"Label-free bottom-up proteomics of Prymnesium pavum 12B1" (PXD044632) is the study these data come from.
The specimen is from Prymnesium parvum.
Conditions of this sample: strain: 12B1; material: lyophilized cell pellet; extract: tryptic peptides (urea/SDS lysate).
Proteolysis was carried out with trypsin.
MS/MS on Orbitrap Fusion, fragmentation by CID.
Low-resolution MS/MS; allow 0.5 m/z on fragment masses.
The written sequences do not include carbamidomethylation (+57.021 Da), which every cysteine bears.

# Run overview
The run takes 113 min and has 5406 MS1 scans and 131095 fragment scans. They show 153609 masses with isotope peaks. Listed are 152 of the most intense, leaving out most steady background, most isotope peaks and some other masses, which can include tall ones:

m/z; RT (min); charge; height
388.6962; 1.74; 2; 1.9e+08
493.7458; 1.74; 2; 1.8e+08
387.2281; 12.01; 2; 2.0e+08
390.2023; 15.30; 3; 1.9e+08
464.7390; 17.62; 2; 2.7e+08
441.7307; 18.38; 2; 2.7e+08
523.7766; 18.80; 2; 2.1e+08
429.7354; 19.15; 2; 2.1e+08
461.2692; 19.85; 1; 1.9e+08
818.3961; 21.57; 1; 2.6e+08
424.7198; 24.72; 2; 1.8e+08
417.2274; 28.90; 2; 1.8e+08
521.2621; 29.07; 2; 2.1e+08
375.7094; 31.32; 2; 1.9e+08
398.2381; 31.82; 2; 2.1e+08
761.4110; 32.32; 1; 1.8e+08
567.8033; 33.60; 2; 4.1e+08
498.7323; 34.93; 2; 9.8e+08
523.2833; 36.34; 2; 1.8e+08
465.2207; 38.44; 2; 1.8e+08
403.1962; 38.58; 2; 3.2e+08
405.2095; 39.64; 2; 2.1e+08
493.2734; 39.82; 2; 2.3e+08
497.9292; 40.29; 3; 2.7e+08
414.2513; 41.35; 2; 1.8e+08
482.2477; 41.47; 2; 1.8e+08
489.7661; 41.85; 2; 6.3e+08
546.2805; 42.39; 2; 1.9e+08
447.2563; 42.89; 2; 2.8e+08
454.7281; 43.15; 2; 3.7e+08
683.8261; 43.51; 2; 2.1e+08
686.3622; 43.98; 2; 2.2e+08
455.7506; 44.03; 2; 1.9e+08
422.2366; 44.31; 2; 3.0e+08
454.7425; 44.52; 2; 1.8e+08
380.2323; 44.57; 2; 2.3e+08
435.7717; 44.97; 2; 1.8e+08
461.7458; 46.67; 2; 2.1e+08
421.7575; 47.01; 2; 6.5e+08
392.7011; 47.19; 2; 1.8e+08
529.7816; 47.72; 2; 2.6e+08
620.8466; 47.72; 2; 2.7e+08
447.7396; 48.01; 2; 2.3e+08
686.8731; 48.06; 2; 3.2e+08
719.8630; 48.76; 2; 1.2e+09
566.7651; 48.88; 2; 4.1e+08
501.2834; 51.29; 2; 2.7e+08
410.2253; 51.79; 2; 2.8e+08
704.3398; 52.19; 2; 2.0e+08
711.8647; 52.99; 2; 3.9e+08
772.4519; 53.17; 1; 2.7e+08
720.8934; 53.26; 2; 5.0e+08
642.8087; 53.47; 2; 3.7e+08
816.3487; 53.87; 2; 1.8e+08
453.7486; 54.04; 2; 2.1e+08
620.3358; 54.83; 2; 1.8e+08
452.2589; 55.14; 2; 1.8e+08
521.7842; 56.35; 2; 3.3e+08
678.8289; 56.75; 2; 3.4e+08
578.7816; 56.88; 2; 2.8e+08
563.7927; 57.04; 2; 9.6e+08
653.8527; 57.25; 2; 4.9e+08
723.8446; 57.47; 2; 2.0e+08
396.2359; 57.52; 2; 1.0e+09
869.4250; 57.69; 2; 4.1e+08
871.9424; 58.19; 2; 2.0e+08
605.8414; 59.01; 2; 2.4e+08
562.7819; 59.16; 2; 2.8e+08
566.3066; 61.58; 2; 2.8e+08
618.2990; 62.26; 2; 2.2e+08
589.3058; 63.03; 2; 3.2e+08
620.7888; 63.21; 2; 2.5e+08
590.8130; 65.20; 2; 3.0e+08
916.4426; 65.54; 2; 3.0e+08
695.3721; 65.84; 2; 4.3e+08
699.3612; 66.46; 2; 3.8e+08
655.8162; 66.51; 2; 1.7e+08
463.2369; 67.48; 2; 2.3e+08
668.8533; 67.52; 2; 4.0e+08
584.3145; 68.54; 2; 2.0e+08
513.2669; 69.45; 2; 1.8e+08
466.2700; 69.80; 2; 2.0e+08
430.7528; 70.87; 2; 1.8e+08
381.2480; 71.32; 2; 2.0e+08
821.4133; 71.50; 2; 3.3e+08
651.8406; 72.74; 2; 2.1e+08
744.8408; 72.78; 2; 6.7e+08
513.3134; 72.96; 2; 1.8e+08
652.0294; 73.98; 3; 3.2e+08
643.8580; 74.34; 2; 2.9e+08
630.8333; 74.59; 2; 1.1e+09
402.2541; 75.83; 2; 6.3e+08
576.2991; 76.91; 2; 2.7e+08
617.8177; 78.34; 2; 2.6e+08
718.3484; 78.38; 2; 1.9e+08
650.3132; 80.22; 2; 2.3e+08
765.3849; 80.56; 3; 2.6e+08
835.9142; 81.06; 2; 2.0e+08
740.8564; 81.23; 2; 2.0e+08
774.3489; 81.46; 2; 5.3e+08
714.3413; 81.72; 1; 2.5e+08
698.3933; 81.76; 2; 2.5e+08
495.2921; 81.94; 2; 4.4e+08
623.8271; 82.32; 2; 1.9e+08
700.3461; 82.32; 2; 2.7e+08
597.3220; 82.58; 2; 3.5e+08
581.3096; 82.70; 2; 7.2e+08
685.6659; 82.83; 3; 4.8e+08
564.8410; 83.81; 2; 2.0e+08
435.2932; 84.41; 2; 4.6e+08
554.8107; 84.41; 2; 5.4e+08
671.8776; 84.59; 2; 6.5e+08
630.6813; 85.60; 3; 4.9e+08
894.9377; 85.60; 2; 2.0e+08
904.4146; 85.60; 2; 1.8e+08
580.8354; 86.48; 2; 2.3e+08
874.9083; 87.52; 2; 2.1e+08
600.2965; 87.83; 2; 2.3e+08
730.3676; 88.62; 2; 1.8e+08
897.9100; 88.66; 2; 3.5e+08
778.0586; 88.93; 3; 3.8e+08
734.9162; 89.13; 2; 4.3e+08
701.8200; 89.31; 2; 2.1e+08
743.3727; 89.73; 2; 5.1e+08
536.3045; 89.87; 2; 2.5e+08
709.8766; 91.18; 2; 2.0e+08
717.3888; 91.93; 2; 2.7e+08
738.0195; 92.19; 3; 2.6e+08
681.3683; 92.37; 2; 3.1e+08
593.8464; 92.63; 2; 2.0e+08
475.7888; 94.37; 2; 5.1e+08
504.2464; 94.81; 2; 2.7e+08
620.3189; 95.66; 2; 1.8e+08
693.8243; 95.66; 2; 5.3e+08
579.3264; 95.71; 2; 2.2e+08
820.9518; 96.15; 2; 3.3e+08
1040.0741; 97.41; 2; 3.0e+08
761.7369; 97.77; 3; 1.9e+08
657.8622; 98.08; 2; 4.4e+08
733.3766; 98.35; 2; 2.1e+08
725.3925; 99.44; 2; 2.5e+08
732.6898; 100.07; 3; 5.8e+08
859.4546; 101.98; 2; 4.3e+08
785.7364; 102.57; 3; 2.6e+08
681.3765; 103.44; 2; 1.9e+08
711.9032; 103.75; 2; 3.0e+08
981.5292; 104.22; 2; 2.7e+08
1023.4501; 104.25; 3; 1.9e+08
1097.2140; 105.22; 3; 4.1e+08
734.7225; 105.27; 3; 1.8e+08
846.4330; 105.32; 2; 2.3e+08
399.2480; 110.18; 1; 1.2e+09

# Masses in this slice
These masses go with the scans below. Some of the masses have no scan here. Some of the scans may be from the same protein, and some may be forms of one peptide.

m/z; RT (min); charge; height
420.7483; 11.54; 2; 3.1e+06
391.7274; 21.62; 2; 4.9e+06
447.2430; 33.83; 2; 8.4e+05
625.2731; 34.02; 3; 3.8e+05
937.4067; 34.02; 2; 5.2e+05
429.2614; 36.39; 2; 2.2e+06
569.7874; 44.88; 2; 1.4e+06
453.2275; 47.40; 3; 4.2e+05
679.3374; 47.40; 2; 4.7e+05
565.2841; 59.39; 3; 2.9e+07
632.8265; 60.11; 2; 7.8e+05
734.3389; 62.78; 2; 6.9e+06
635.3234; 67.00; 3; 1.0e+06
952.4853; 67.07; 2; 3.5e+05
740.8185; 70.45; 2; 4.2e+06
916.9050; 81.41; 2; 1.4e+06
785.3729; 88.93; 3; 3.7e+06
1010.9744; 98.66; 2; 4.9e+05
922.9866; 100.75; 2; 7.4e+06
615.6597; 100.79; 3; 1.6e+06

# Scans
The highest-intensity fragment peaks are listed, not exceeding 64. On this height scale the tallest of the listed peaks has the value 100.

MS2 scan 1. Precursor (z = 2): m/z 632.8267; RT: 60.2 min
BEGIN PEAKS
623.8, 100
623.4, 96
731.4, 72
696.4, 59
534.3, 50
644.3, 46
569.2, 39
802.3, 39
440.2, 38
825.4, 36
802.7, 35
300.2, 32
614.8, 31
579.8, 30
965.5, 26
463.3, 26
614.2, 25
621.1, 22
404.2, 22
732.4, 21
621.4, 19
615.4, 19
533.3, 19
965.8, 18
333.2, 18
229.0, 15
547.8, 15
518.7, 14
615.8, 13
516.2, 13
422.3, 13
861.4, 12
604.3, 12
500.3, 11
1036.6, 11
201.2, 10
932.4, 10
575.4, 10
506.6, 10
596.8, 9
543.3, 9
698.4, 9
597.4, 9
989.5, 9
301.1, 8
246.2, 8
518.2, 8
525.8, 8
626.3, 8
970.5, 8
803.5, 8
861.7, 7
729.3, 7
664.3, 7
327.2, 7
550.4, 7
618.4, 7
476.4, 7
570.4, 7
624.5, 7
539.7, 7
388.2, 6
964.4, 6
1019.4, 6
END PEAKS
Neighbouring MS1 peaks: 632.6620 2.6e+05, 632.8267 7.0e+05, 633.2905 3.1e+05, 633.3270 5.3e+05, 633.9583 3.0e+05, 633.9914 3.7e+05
Shortlist:
- DLAYASPATVTR (prob. 99%)
From: Uncharacterized protein (AB1Y20_021623, A0AB34JM46)
Labelled peaks: 623.8 p-H2O 2+, 731.4 y7, 534.3 b5, 644.3 y6, 802.3 y8, 300.2 b3, 965.5 y9, 463.3 b4, 732.4 y7 M+1, 621.4 b6, 229.0 b2, 518.7 y10 2+, 516.2 b5-H2O, 1036.6 y10, 201.2 a2, 575.4 y11 2+, 989.5 b10, 626.3 y6-H2O, 476.4 y4

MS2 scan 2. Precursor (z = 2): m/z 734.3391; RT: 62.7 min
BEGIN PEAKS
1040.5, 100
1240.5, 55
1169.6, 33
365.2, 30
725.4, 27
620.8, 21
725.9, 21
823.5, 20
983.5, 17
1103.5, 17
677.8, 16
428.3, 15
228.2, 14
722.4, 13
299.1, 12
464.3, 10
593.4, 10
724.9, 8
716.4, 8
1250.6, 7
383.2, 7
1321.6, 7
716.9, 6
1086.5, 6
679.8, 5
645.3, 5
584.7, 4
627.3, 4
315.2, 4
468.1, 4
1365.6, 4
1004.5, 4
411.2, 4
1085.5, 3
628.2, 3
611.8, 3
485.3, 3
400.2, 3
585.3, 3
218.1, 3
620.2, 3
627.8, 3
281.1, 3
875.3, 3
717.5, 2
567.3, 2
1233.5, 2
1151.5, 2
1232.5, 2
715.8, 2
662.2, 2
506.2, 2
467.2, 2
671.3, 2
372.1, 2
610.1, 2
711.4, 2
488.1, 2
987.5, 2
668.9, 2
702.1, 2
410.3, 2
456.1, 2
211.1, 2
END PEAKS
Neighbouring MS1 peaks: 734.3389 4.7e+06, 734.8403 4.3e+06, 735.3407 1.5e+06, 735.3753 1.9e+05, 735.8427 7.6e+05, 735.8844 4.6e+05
Shortlist:
- INAEGCTEEVFAK (prob. 99%)
From: Peptidyl-prolyl cis-trans isomerase (AB1Y20_013902, A0AB34IHT3)
Labelled peaks: 1040.5 y9, 1240.5 y11, 1169.6 y10, 365.2 y3, 725.4 p-H2O 2+, 620.8 y11 2+, 823.5 y7, 983.5 y8, 1103.5 b10, 677.8 y12 2+, 428.3 b4, 228.2 b2, 722.4 y6, 299.1 b3, 464.3 y4, 593.4 y5, 1250.6 b11, 1321.6 b12, 1086.5 b10-NH3, 645.3 b6, 627.3 b6-H2O, 1004.5 b9, 411.2 b4-NH3, 1085.5 b10-H2O, 611.8 y11-H2O 2+, 485.3 b5, 400.2 a4, 585.3 y10 2+, 218.1 y2, 281.1 b3-H2O, 875.3 b8, 1233.5 b11-NH3, 1151.5 y10-H2O, 1232.5 b11-H2O, 410.3 b4-H2O, 211.1 b2-NH3

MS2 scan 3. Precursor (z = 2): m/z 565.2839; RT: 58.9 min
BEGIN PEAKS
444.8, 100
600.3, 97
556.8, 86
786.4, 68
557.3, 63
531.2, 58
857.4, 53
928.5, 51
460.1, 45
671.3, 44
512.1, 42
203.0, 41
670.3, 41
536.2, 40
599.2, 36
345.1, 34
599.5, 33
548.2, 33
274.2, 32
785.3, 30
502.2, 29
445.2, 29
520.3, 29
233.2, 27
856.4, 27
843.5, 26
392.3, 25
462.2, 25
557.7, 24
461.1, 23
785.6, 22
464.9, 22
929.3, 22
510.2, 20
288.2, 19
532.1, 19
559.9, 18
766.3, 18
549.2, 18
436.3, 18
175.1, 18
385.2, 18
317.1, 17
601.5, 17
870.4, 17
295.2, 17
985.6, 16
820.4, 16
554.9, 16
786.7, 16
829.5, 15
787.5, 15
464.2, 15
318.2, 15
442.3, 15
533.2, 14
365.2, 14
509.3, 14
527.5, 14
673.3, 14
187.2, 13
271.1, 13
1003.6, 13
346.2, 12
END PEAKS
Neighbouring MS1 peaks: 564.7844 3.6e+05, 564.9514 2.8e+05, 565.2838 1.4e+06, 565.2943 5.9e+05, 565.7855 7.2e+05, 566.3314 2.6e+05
Shortlist:
- MAAADAPDVLR (prob. 99%)
From: Protein unc-45 homolog B (AB1Y20_011741, A0AB34IH71)
Labelled peaks: 531.2 b6, 460.1 b5, 203.0 b2, 670.3 y6, 599.2 y5, 345.1 b4, 274.2 b3, 785.3 y7, 502.2 y4, 856.4 y8, 288.2 y2, 532.1 b6 M+1, 175.1 y1 or a2, 317.1 a4, 464.2 y9 2+, 271.1 y2-NH3

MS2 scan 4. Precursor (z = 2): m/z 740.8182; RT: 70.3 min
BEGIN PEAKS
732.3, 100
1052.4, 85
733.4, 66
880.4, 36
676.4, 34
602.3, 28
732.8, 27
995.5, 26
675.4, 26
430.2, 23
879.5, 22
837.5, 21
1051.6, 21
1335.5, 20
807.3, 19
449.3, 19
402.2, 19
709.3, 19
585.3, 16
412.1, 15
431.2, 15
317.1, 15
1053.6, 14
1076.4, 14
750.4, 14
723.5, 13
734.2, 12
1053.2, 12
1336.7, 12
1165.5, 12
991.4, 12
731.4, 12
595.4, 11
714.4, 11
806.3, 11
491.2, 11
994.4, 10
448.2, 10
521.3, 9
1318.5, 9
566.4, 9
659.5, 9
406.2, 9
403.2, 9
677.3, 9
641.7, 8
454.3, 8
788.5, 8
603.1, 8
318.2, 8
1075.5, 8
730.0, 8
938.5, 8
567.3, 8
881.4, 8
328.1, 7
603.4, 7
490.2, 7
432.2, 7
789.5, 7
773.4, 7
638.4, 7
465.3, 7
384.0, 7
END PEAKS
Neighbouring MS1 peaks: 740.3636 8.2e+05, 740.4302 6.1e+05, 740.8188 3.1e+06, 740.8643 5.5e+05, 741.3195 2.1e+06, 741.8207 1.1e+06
Shortlist:
- SGGDLGDFGPGDMQK (prob. 99%)
From: Peptidyl-prolyl cis-trans isomerase (AB1Y20_013902, A0AB34IHT3)
Labelled peaks: 732.3 y7, 602.3 b7, 675.4 y6, 430.2 b5, 879.5 y8, 1051.6 y10, 402.2 a5, 412.1 b5-H2O, 317.1 b4, 806.3 b9, 994.4 y9, 521.3 y4, 406.2 y3, 603.1 b7 M+1, 1075.5 b12

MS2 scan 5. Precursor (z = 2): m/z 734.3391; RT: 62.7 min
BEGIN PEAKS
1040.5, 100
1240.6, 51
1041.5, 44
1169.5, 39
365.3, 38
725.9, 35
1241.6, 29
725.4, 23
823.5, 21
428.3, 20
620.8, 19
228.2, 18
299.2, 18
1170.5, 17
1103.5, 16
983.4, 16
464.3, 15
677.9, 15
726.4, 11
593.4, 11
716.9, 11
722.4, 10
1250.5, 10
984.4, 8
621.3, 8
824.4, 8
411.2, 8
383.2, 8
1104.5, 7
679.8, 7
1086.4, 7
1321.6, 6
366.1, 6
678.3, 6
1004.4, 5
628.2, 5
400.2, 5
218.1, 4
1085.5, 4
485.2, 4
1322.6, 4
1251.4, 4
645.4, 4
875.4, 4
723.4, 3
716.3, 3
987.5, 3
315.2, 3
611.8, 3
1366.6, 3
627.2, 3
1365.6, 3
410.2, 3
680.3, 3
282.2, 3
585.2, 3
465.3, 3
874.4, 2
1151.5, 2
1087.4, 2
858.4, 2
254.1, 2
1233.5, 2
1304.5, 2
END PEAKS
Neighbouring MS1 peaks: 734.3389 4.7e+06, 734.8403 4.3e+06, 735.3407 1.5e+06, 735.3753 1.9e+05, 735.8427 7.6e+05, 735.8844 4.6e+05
The same precursor as scan 2 and at about the same time. The peaks in common include that scan's y7, y8, y9, y10, y10 2+, y11, y11 2+ and y12 2+.
Shortlist:
- INAEGCTEEVFAK (prob. 99%)
From: Peptidyl-prolyl cis-trans isomerase (AB1Y20_013902, A0AB34IHT3)
Labelled peaks: 1040.5 y9, 1240.6 y11, 1041.5 y9 M+1, 1169.5 y10, 365.3 y3, 1241.6 y11 M+1, 725.4 p-H2O 2+, 823.5 y7, 428.3 b4, 620.8 y11 2+, 228.2 b2, 299.2 b3, 1170.5 y10 M+1, 1103.5 b10, 983.4 y8, 464.3 y4, 677.9 y12 2+, 593.4 y5, 722.4 y6, 1250.5 b11, 984.4 y8 M+1, 824.4 y7 M+1, 411.2 b4-NH3, 1104.5 b10 M+1, 1086.4 b10-NH3, 1321.6 b12, 366.1 y3 M+1, 1004.4 b9, 628.2 b6-NH3, 400.2 a4, 218.1 y2, 1085.5 b10-H2O, 485.2 b5, 1322.6 b12 M+1, 1251.4 b11 M+1, 645.4 b6, 875.4 b8, 723.4 y6 M+1, 987.5 b9-NH3, 627.2 b6-H2O, 410.2 b4-H2O, 282.2 b3-NH3, 585.2 y10 2+, 465.3 y4 M+1, 1151.5 y10-H2O, 1087.4 b10-NH3 M+1, 858.4 b8-NH3, 1233.5 b11-NH3, 1304.5 b12-NH3

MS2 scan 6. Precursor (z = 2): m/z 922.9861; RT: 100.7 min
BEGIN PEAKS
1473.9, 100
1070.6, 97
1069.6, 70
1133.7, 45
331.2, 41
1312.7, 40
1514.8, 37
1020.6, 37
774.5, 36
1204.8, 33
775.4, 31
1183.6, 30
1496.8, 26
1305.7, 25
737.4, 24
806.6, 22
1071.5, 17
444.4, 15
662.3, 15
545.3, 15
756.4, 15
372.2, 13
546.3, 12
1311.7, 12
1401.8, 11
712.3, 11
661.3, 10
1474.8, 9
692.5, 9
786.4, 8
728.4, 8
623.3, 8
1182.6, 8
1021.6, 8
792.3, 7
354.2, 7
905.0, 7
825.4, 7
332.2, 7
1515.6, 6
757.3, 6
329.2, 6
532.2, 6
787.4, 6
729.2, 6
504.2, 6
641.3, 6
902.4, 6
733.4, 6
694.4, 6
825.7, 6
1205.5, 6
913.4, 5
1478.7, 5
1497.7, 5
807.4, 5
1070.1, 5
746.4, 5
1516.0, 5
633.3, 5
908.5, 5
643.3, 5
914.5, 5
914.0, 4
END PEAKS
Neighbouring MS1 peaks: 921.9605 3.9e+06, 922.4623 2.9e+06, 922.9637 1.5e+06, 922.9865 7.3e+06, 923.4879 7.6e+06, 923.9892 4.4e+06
Shortlist:
- ADGQPATALTLNFTLPSK (prob. 99%)
From: ATP synthase F1 complex delta/epsilon subunit N-terminal domain-containing protein (AB1Y20_002519, A0AB34JAM8)
Labelled peaks: 1473.9 y14, 1133.7 y10, 331.2 y3, 1514.8 b15, 1020.6 y9, 1204.8 y11, 1496.8 b15-H2O, 1305.7 y12, 737.4 y14 2+, 806.6 y7, 444.4 y4, 545.3 y5, 372.2 b4, 1401.8 b14, 712.3 b8, 1474.8 y14 M+1, 692.5 y6, 728.4 y14-H2O 2+, 623.3 b7-H2O, 354.2 b4-H2O, 825.4 b9, 1515.6 b15 M+1, 641.3 b7, 694.4 b8-H2O, 908.5 b10-H2O, 914.0 p-H2O 2+

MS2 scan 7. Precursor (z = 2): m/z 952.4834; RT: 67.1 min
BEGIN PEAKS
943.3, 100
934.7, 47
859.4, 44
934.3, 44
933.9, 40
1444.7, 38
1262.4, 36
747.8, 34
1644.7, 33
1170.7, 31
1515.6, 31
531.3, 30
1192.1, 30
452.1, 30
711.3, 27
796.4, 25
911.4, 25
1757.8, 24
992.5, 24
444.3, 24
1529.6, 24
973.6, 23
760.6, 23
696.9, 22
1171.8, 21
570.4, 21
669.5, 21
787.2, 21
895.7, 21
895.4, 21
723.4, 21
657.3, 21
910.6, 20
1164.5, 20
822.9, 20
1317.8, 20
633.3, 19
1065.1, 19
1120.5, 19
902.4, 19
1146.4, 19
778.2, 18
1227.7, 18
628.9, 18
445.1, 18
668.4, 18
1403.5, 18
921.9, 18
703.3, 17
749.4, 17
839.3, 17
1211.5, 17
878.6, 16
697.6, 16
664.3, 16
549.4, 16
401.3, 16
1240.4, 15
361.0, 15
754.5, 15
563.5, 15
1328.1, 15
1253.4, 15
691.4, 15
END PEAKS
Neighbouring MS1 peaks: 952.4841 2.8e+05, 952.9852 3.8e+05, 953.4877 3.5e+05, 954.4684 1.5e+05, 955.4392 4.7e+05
Shortlist:
- RTGESTAGVSAEQAVAELK (prob. 95%)
From: Peptidyl-prolyl cis-trans isomerase (AB1Y20_013902, A0AB34IHT3)
Labelled peaks: 943.3 p-H2O 2+, 859.4 b9, 1444.7 b15, 1644.7 b17, 1515.6 b16, 531.3 b5, 1757.8 b18, 444.3 b4, 760.6 b8, 1146.4 b12, 703.3 b7

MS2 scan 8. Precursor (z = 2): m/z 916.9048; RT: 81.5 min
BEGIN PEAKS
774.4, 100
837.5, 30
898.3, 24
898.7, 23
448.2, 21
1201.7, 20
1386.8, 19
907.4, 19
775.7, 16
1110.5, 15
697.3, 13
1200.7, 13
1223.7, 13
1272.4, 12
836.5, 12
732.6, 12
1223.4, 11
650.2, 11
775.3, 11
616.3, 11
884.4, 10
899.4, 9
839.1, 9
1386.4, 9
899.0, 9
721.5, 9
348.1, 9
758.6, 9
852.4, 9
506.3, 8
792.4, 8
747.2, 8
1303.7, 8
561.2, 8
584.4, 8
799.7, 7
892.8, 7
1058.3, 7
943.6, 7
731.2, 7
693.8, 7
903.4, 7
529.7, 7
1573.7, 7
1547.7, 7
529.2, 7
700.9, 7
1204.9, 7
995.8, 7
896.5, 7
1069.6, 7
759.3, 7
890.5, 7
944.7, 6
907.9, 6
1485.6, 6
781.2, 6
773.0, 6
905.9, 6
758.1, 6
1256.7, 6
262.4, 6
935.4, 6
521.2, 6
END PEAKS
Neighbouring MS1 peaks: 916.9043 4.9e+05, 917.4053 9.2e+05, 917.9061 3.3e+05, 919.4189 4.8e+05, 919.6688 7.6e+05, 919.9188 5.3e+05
Shortlist:
- AEFVYSDNCSVLDTGR (prob. 90%)
From: Uncharacterized protein (AB1Y20_021623, A0AB34JM46)
Labelled peaks: 898.3 a8, 448.2 y4, 1386.8 y12, 907.4 y8, 697.3 b6, 1223.7 y11, 1272.4 b11, 348.1 b3, 747.2 y7, 561.2 y5, 1058.3 a9, 693.8 y12 2+, 1573.7 a14, 890.5 y8-NH3, 907.9 p-H2O 2+, 1485.6 y13

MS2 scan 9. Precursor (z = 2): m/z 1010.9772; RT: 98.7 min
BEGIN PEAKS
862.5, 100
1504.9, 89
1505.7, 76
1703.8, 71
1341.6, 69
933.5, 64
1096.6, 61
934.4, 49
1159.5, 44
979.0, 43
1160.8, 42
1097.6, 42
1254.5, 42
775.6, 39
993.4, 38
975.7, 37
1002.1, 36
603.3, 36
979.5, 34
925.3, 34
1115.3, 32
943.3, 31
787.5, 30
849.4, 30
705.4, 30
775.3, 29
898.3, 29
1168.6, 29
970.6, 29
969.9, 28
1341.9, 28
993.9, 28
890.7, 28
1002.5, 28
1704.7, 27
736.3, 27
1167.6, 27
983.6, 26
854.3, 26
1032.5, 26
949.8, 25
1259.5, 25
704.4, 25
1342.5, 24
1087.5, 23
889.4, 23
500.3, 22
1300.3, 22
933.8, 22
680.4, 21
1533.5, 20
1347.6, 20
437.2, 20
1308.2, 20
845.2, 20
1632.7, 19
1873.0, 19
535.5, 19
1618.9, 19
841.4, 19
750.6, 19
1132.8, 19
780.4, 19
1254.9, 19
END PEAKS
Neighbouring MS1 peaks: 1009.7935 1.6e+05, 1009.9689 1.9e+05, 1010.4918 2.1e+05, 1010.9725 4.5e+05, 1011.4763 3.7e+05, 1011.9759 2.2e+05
Shortlist:
- M[Oxidation]GLAQYSSAYASATDDLLK (prob. 99%)
From: ATP synthase F1 complex delta/epsilon subunit N-terminal domain-containing protein (AB1Y20_002519, A0AB34JAM8)
Labelled peaks: 862.5 y8, 1504.9 y14, 1505.7 y14 M+1, 1703.8 y16, 1341.6 y13, 933.5 y9, 1096.6 y10, 1159.5 b11, 1097.6 y10 M+1, 1254.5 y12, 775.6 y7, 1002.1 p-H2O 2+, 603.3 y5, 925.3 b9, 1704.7 y16 M+1, 1167.6 y11, 854.3 b8, 704.4 y6, 500.3 b5-NH3, 680.4 b6, 1533.5 b15, 1632.7 y15

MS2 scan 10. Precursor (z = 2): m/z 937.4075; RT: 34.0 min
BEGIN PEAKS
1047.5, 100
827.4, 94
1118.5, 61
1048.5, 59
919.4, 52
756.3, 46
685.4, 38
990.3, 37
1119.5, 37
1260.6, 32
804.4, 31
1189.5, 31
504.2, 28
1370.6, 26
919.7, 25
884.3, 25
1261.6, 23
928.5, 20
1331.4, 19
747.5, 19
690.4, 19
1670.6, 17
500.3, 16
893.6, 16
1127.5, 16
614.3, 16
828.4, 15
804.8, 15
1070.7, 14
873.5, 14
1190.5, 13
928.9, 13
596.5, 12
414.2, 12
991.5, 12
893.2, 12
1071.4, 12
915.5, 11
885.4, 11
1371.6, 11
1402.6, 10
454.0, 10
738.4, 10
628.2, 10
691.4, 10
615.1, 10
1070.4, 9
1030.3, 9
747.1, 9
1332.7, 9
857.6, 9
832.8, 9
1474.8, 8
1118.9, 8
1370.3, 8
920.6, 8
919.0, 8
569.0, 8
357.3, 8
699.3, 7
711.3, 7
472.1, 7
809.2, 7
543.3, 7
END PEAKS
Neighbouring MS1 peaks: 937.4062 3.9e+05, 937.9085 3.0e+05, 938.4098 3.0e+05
Shortlist:
- AEAEAAAAAAGGEGGGEGGGEGK (prob. 99%)
From: Protein unc-45 homolog B (AB1Y20_011741, A0AB34IH71)
Labelled peaks: 1047.5 y13, 827.4 b10, 1118.5 y14, 1048.5 y13 M+1, 756.3 b9, 685.4 b8, 990.3 y12, 1260.6 y16, 804.4 y10, 1189.5 y15, 504.2 y6, 1370.6 b17, 884.3 b11, 1261.6 y16 M+1, 928.5 p-H2O 2+, 1331.4 y17, 747.5 y9, 690.4 y8, 1670.6 b21, 1127.5 b14, 614.3 b7, 828.4 b10 M+1, 1070.7 b13, 1190.5 y15 M+1, 991.5 y12 M+1, 885.4 b11 M+1, 1371.6 b17 M+1, 1402.6 y18, 454.0 b5-H2O, 738.4 b9-H2O, 691.4 y8 M+1, 1030.3 y13-NH3, 472.1 b5, 809.2 b10-H2O, 543.3 b6

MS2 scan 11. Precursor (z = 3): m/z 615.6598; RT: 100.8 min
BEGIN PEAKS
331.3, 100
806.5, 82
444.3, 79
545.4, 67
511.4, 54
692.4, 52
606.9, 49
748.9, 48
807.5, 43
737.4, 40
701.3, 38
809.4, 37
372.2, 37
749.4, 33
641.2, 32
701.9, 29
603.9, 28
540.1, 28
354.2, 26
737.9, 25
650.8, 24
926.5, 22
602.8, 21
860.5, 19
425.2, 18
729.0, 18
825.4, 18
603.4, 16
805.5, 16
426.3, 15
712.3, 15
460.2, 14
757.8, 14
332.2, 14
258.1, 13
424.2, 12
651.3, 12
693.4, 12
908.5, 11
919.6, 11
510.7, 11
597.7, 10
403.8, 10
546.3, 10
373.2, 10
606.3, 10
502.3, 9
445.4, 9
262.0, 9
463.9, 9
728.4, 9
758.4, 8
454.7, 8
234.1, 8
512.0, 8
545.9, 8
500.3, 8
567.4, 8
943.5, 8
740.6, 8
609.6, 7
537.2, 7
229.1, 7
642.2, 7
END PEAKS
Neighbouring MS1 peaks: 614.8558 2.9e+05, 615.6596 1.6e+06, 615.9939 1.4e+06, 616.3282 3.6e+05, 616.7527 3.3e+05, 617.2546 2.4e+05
The same neutral mass as scan 6, at another charge and at about the same time. The peaks in common include scan 6's b7, b8, b9, y3, y4, y5, y6 and y14 2+.
Shortlist:
- ADGQPATALTLNFTLPSK (prob. 99%)
From: ATP synthase F1 complex delta/epsilon subunit N-terminal domain-containing protein (AB1Y20_002519, A0AB34JAM8)
Labelled peaks: 331.3 y3, 806.5 y7 or b16 2+, 444.3 y4, 545.4 y5, 692.4 y6, 748.9 b15-H2O 2+, 737.4 y14 2+, 701.3 b14 2+, 372.2 b4, 641.2 b7, 540.1 b6, 354.2 b4-H2O, 650.8 b13 2+, 926.5 b10, 602.8 y11 2+, 825.4 b9, 712.3 b8, 757.8 b15 2+, 693.4 y6 M+1, 908.5 b10-H2O, 919.6 y8, 510.7 y9 2+, 403.8 y7 2+, 373.2 b4 M+1, 445.4 y4 M+1, 463.9 b10 2+, 234.1 y2, 567.4 y10 2+, 642.2 b7 M+1

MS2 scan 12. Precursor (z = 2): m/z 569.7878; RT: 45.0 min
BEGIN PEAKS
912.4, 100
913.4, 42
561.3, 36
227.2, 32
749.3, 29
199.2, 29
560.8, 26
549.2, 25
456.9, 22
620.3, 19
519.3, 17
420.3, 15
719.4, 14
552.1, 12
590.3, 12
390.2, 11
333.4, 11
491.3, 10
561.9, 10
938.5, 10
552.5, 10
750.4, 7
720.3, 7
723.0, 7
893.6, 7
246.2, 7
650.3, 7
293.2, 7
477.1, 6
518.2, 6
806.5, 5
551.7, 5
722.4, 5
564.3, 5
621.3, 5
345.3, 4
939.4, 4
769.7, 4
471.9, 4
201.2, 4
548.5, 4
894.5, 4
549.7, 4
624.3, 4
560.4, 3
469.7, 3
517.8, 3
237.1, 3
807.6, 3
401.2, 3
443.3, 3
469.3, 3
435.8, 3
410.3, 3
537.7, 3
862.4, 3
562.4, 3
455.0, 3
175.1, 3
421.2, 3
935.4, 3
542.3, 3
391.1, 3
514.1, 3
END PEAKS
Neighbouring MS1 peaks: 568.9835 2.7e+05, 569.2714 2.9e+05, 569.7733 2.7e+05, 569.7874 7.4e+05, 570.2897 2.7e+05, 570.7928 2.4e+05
Shortlist:
- LLYEAESSAR (prob. 99%)
From: Dynein regulatory complex protein 1 (AB1Y20_023014, A0AB34JE87)
Labelled peaks: 912.4 y8, 913.4 y8 M+1, 227.2 b2, 749.3 y7, 199.2 a2, 560.8 p-H2O 2+, 549.2 y5, 456.9 y8 2+, 620.3 y6, 519.3 b4, 420.3 y4, 719.4 b6, 590.3 b5, 390.2 b3, 333.4 y3, 491.3 a4, 750.4 y7 M+1, 720.3 b6 M+1, 246.2 y2, 806.5 b7, 621.3 y6 M+1, 807.6 b7 M+1, 175.1 y1, 421.2 y4 M+1, 391.1 b3 M+1

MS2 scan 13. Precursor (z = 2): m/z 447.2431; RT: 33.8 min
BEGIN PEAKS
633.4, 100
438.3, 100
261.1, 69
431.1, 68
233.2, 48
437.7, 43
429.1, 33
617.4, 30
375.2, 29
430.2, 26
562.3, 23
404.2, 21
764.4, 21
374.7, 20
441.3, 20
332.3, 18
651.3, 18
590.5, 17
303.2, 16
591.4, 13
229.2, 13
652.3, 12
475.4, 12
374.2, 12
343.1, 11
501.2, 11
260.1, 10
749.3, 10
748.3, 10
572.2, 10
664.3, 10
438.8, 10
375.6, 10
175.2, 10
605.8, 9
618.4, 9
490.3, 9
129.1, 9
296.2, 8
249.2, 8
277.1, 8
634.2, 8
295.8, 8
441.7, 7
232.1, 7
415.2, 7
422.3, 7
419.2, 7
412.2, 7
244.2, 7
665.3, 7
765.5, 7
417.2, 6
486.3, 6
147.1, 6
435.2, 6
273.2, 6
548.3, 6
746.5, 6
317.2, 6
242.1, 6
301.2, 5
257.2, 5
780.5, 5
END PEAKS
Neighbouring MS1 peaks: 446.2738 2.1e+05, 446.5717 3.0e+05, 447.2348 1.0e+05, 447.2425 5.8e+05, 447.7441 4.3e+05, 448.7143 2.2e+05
Shortlist:
- LFASASAAR (prob. 99%)
From: Uncharacterized protein (AB1Y20_021191, A0AB34JJX8)
Labelled peaks: 633.4 y7, 438.3 p-H2O 2+, 261.1 b2, 233.2 a2, 562.3 y6, 404.2 y4, 332.3 b3, 229.2 y2-NH3 or y5-H2O 2+, 475.4 y5, 175.2 y1, 490.3 b5, 634.2 y7 M+1, 419.2 b4, 317.2 y3, 780.5 y8

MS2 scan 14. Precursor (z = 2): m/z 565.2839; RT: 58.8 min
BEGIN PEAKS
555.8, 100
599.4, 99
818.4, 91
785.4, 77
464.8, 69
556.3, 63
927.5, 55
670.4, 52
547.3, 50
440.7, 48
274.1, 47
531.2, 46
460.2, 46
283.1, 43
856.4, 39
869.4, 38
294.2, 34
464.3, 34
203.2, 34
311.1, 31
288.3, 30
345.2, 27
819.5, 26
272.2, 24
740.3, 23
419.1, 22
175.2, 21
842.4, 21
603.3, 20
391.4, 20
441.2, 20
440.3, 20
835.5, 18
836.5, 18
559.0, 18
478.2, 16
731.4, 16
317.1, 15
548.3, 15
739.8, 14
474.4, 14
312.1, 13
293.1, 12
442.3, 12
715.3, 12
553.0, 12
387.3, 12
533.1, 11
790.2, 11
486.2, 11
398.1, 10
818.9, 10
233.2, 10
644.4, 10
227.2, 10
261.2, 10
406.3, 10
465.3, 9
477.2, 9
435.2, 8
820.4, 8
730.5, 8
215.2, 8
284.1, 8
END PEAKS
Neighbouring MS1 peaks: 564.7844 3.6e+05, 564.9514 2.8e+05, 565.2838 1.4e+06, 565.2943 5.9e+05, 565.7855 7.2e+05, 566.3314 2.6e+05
Same precursor as scan 3 and at about the same time. The peaks in common include that scan's b5, b6, y2, y5, y6, y7, y8 and y9 2+.
Shortlist:
- MAAADAPDVLR (prob. 99%)
From: Protein unc-45 homolog B (AB1Y20_011741, A0AB34IH71)
Labelled peaks: 599.4 y5, 785.4 y7, 556.3 p-H2O 2+, 927.5 y9, 670.4 y6, 274.1 b3, 531.2 b6, 460.2 b5, 856.4 y8, 464.3 y9 2+, 203.2 b2, 288.3 y2, 345.2 b4, 175.2 y1 or a2, 842.4 b9, 317.1 a4, 715.3 a8, 387.3 y3

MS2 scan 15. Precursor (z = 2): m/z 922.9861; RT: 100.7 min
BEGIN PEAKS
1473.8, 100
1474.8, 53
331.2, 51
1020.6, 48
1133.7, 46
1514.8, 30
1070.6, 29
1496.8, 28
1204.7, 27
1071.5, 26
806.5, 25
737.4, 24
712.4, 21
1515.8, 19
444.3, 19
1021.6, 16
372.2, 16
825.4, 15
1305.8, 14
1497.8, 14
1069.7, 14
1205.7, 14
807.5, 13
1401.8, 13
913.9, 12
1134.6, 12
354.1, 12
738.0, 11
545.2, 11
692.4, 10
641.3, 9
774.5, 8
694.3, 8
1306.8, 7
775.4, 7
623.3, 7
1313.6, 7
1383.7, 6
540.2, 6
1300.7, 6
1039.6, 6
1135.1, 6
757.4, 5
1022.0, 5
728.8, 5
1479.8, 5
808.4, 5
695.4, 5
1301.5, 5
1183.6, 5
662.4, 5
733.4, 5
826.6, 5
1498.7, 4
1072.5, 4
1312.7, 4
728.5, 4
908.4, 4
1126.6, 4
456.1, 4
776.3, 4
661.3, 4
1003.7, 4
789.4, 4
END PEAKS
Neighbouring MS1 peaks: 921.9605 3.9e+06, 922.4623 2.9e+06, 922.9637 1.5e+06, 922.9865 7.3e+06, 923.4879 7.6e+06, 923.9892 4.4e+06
Same precursor as scan 6 and at about the same time. The peaks in common include that scan's y6, y7, y9, y10, y11, y12, y14 and y14 2+.
Shortlist:
- ADGQPATALTLNFTLPSK (prob. 99%)
From: ATP synthase F1 complex delta/epsilon subunit N-terminal domain-containing protein (AB1Y20_002519, A0AB34JAM8)
Labelled peaks: 1473.8 y14, 1474.8 y14 M+1, 331.2 y3, 1020.6 y9, 1133.7 y10, 1514.8 b15, 1496.8 b15-H2O, 1204.7 y11, 806.5 y7, 737.4 y14 2+, 712.4 b8, 1515.8 b15 M+1, 444.3 y4, 372.2 b4, 825.4 b9, 1305.8 y12, 1205.7 y11 M+1, 807.5 y7 M+1, 1401.8 b14, 913.9 p-H2O 2+, 1134.6 y10 M+1, 354.1 b4-H2O, 545.2 y5, 692.4 y6, 641.3 b7, 694.3 b8-H2O, 1306.8 y12 M+1, 623.3 b7-H2O, 1383.7 b14-H2O, 540.2 b6, 1300.7 b13, 1039.6 b11, 728.5 y14-H2O 2+, 908.4 b10-H2O, 1003.7 y9-NH3, 789.4 y7-NH3

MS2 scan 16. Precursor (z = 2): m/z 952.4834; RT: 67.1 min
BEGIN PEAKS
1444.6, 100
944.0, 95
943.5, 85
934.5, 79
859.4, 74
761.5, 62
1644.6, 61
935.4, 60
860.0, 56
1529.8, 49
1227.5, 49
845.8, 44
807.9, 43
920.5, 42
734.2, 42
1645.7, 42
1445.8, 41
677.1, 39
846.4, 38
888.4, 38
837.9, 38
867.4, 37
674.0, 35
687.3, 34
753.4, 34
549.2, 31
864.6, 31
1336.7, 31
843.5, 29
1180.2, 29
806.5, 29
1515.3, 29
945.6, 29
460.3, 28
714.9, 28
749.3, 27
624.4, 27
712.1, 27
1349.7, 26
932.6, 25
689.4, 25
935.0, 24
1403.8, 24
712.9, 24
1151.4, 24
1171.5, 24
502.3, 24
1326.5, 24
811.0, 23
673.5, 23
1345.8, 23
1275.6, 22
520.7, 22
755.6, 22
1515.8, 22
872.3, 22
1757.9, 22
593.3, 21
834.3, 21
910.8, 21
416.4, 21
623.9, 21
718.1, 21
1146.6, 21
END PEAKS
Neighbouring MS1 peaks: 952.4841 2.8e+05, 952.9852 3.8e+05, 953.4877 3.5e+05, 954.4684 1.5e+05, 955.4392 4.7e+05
Same precursor as scan 7 and at about the same time. Shared peaks include that scan's b9, b12, b15, b16, b17 and b18.
Shortlist:
- RTGESTAGVSAEQAVAELK (prob. 90%)
From: Peptidyl-prolyl cis-trans isomerase (AB1Y20_013902, A0AB34IHT3)
Labelled peaks: 1444.6 b15, 943.5 p-H2O 2+, 859.4 b9, 1644.6 b17, 1645.7 b17 M+1, 1445.8 b15 M+1, 687.3 y14 2+, 460.3 y4, 673.5 b14 2+, 1515.8 b16, 1757.9 b18, 1146.6 b12

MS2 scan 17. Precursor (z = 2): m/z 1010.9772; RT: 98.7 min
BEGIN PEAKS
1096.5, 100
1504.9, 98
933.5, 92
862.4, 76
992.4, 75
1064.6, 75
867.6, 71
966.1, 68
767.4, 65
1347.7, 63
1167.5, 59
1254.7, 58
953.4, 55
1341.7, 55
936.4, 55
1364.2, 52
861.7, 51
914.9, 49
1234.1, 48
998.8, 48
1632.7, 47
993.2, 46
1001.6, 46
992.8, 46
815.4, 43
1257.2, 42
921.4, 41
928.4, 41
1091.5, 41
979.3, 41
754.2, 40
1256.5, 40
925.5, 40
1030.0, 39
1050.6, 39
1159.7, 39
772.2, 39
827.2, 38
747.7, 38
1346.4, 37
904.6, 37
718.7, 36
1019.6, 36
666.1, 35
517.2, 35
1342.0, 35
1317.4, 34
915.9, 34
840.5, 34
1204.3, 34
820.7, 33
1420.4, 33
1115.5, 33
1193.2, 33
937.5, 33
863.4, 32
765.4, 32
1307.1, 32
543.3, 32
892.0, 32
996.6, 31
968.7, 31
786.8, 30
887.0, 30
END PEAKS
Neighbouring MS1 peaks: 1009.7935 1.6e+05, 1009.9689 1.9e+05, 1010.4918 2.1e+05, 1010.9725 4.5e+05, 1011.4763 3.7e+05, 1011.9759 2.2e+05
Same precursor as scan 9 and at about the same time. Shared peaks include scan 9's y8, y9, y10, y11, y12, y13, y14 and y15.
Shortlist:
- M[Oxidation]GLAQYSSAYASATDDLLK (prob. 99%)
From: ATP synthase F1 complex delta/epsilon subunit N-terminal domain-containing protein (AB1Y20_002519, A0AB34JAM8)
Labelled peaks: 1096.5 y10, 1504.9 y14, 933.5 y9, 862.4 y8, 767.4 b7, 1167.5 y11, 1254.7 y12, 1341.7 y13, 1632.7 y15, 925.5 b9, 517.2 b5, 863.4 y8 M+1

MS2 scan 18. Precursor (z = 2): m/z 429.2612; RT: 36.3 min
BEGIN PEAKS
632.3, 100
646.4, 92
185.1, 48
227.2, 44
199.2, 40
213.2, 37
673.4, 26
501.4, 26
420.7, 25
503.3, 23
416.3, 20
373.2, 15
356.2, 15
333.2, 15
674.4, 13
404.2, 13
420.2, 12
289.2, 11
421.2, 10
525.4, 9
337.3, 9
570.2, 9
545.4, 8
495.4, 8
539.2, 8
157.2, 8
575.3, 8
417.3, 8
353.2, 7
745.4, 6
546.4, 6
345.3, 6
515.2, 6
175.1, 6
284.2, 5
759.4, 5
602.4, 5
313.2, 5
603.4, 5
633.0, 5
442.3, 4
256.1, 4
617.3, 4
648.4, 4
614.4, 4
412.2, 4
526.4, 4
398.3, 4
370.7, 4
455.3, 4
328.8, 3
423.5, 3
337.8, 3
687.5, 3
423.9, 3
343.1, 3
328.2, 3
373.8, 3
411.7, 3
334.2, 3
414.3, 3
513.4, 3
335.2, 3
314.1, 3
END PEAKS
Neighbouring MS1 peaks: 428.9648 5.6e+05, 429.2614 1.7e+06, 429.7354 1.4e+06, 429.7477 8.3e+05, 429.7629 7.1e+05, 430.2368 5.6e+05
Shortlist:
- LAASVAAVR (prob. 98%)
From: Protein unc-45 homolog B (AB1Y20_011741, A0AB34IH71)
Labelled peaks: 185.1 b2, 673.4 y7, 416.3 y4, 674.4 y7 M+1, 420.2 p-H2O 2+, 337.3 y7 2+, 495.4 b6-H2O, 417.3 y4 M+1, 345.3 y3, 515.2 y5, 175.1 y1, 602.4 y6, 442.3 b5, 343.1 b4, 513.4 b6

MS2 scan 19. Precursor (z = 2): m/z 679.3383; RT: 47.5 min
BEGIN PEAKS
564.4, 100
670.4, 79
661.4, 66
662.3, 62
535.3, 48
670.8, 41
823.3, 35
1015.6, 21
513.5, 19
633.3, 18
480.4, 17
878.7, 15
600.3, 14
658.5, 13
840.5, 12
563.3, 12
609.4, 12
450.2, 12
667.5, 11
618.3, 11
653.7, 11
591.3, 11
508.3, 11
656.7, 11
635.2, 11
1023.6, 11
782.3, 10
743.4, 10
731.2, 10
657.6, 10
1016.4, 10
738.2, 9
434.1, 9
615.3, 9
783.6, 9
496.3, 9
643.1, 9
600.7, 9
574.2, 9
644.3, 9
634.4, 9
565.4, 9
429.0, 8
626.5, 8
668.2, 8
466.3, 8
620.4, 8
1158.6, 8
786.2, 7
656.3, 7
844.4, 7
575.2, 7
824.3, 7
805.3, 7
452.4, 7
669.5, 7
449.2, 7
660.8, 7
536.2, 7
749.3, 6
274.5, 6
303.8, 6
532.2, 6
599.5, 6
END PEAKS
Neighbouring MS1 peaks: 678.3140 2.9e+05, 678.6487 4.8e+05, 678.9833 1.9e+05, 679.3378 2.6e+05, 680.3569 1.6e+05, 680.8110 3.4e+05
Shortlist:
- ASALHEEWVTSK (prob. 99%)
From: Uncharacterized protein (AB1Y20_021623, A0AB34JM46)
Labelled peaks: 670.4 p-H2O 2+, 1015.6 y8, 480.4 b5, 878.7 y7, 600.3 y10 2+, 609.4 b6, 508.3 y8 2+, 1023.6 b9, 1016.4 y8 M+1, 620.4 y5, 452.4 a5, 749.3 y6

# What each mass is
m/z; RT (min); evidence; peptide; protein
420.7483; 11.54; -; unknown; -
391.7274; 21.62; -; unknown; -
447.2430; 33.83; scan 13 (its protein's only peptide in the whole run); LFASASAAR; Uncharacterized protein (A0AB34JJX8) (rests on one peptide)
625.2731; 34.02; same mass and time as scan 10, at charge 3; AEAEAAAAAAGGEGGGEGGGEGK; Protein unc-45 homolog B (A0AB34IH71)
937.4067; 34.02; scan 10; AEAEAAAAAAGGEGGGEGGGEGK; Protein unc-45 homolog B (A0AB34IH71)
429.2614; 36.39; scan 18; LAASVAAVR; Protein unc-45 homolog B (A0AB34IH71)
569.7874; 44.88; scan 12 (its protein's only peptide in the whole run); LLYEAESSAR; Dynein regulatory complex protein 1 (A0AB34JE87) (rests on one peptide)
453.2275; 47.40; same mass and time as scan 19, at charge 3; ASALHEEWVTSK; Uncharacterized protein (A0AB34JM46)
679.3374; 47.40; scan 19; ASALHEEWVTSK; Uncharacterized protein (A0AB34JM46)
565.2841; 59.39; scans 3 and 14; MAAADAPDVLR; Protein unc-45 homolog B (A0AB34IH71)
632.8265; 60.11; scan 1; DLAYASPATVTR; Uncharacterized protein (A0AB34JM46)
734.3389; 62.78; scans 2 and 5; INAEGCTEEVFAK; Peptidyl-prolyl cis-trans isomerase (A0AB34IHT3)
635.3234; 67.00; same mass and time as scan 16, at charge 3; RTGESTAGVSAEQAVAELK; Peptidyl-prolyl cis-trans isomerase (A0AB34IHT3)
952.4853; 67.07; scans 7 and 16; RTGESTAGVSAEQAVAELK; Peptidyl-prolyl cis-trans isomerase (A0AB34IHT3)
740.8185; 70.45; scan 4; SGGDLGDFGPGDMQK; Peptidyl-prolyl cis-trans isomerase (A0AB34IHT3)
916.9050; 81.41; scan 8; AEFVYSDNCSVLDTGR; Uncharacterized protein (A0AB34JM46)
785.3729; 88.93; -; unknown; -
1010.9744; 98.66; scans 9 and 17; M[Oxidation]GLAQYSSAYASATDDLLK; ATP synthase F1 complex delta/epsilon subunit N-terminal domain-containing protein (A0AB34JAM8)
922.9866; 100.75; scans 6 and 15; ADGQPATALTLNFTLPSK; ATP synthase F1 complex delta/epsilon subunit N-terminal domain-containing protein (A0AB34JAM8)
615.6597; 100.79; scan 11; ADGQPATALTLNFTLPSK; ATP synthase F1 complex delta/epsilon subunit N-terminal domain-containing protein (A0AB34JAM8)

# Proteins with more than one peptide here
- Scans 1, 8 and 19: 3 peptides of Uncharacterized protein (AB1Y20_021623, A0AB34JM46). These scans cover residues 289-304, 977-988 and 2068-2079 of its 4358 residues.
- Scans 2, 4, 5, 7 and 16: 3 peptides of Peptidyl-prolyl cis-trans isomerase (AB1Y20_013902, A0AB34IHT3). These scans cover residues 22-40, 46-58 and 71-85 of its 116 residues.
- Scans 3, 10, 14 and 18: 3 peptides of Protein unc-45 homolog B (AB1Y20_011741, A0AB34IH71). These scans cover residues 225-235, 265-287 and 325-333 of its 1054 residues.
- Scans 6, 9, 11, 15 and 17: 2 peptides of ATP synthase F1 complex delta/epsilon subunit N-terminal domain-containing protein (AB1Y20_002519, A0AB34JAM8). These scans cover residues 28-45 and 131-149 of its 169 residues.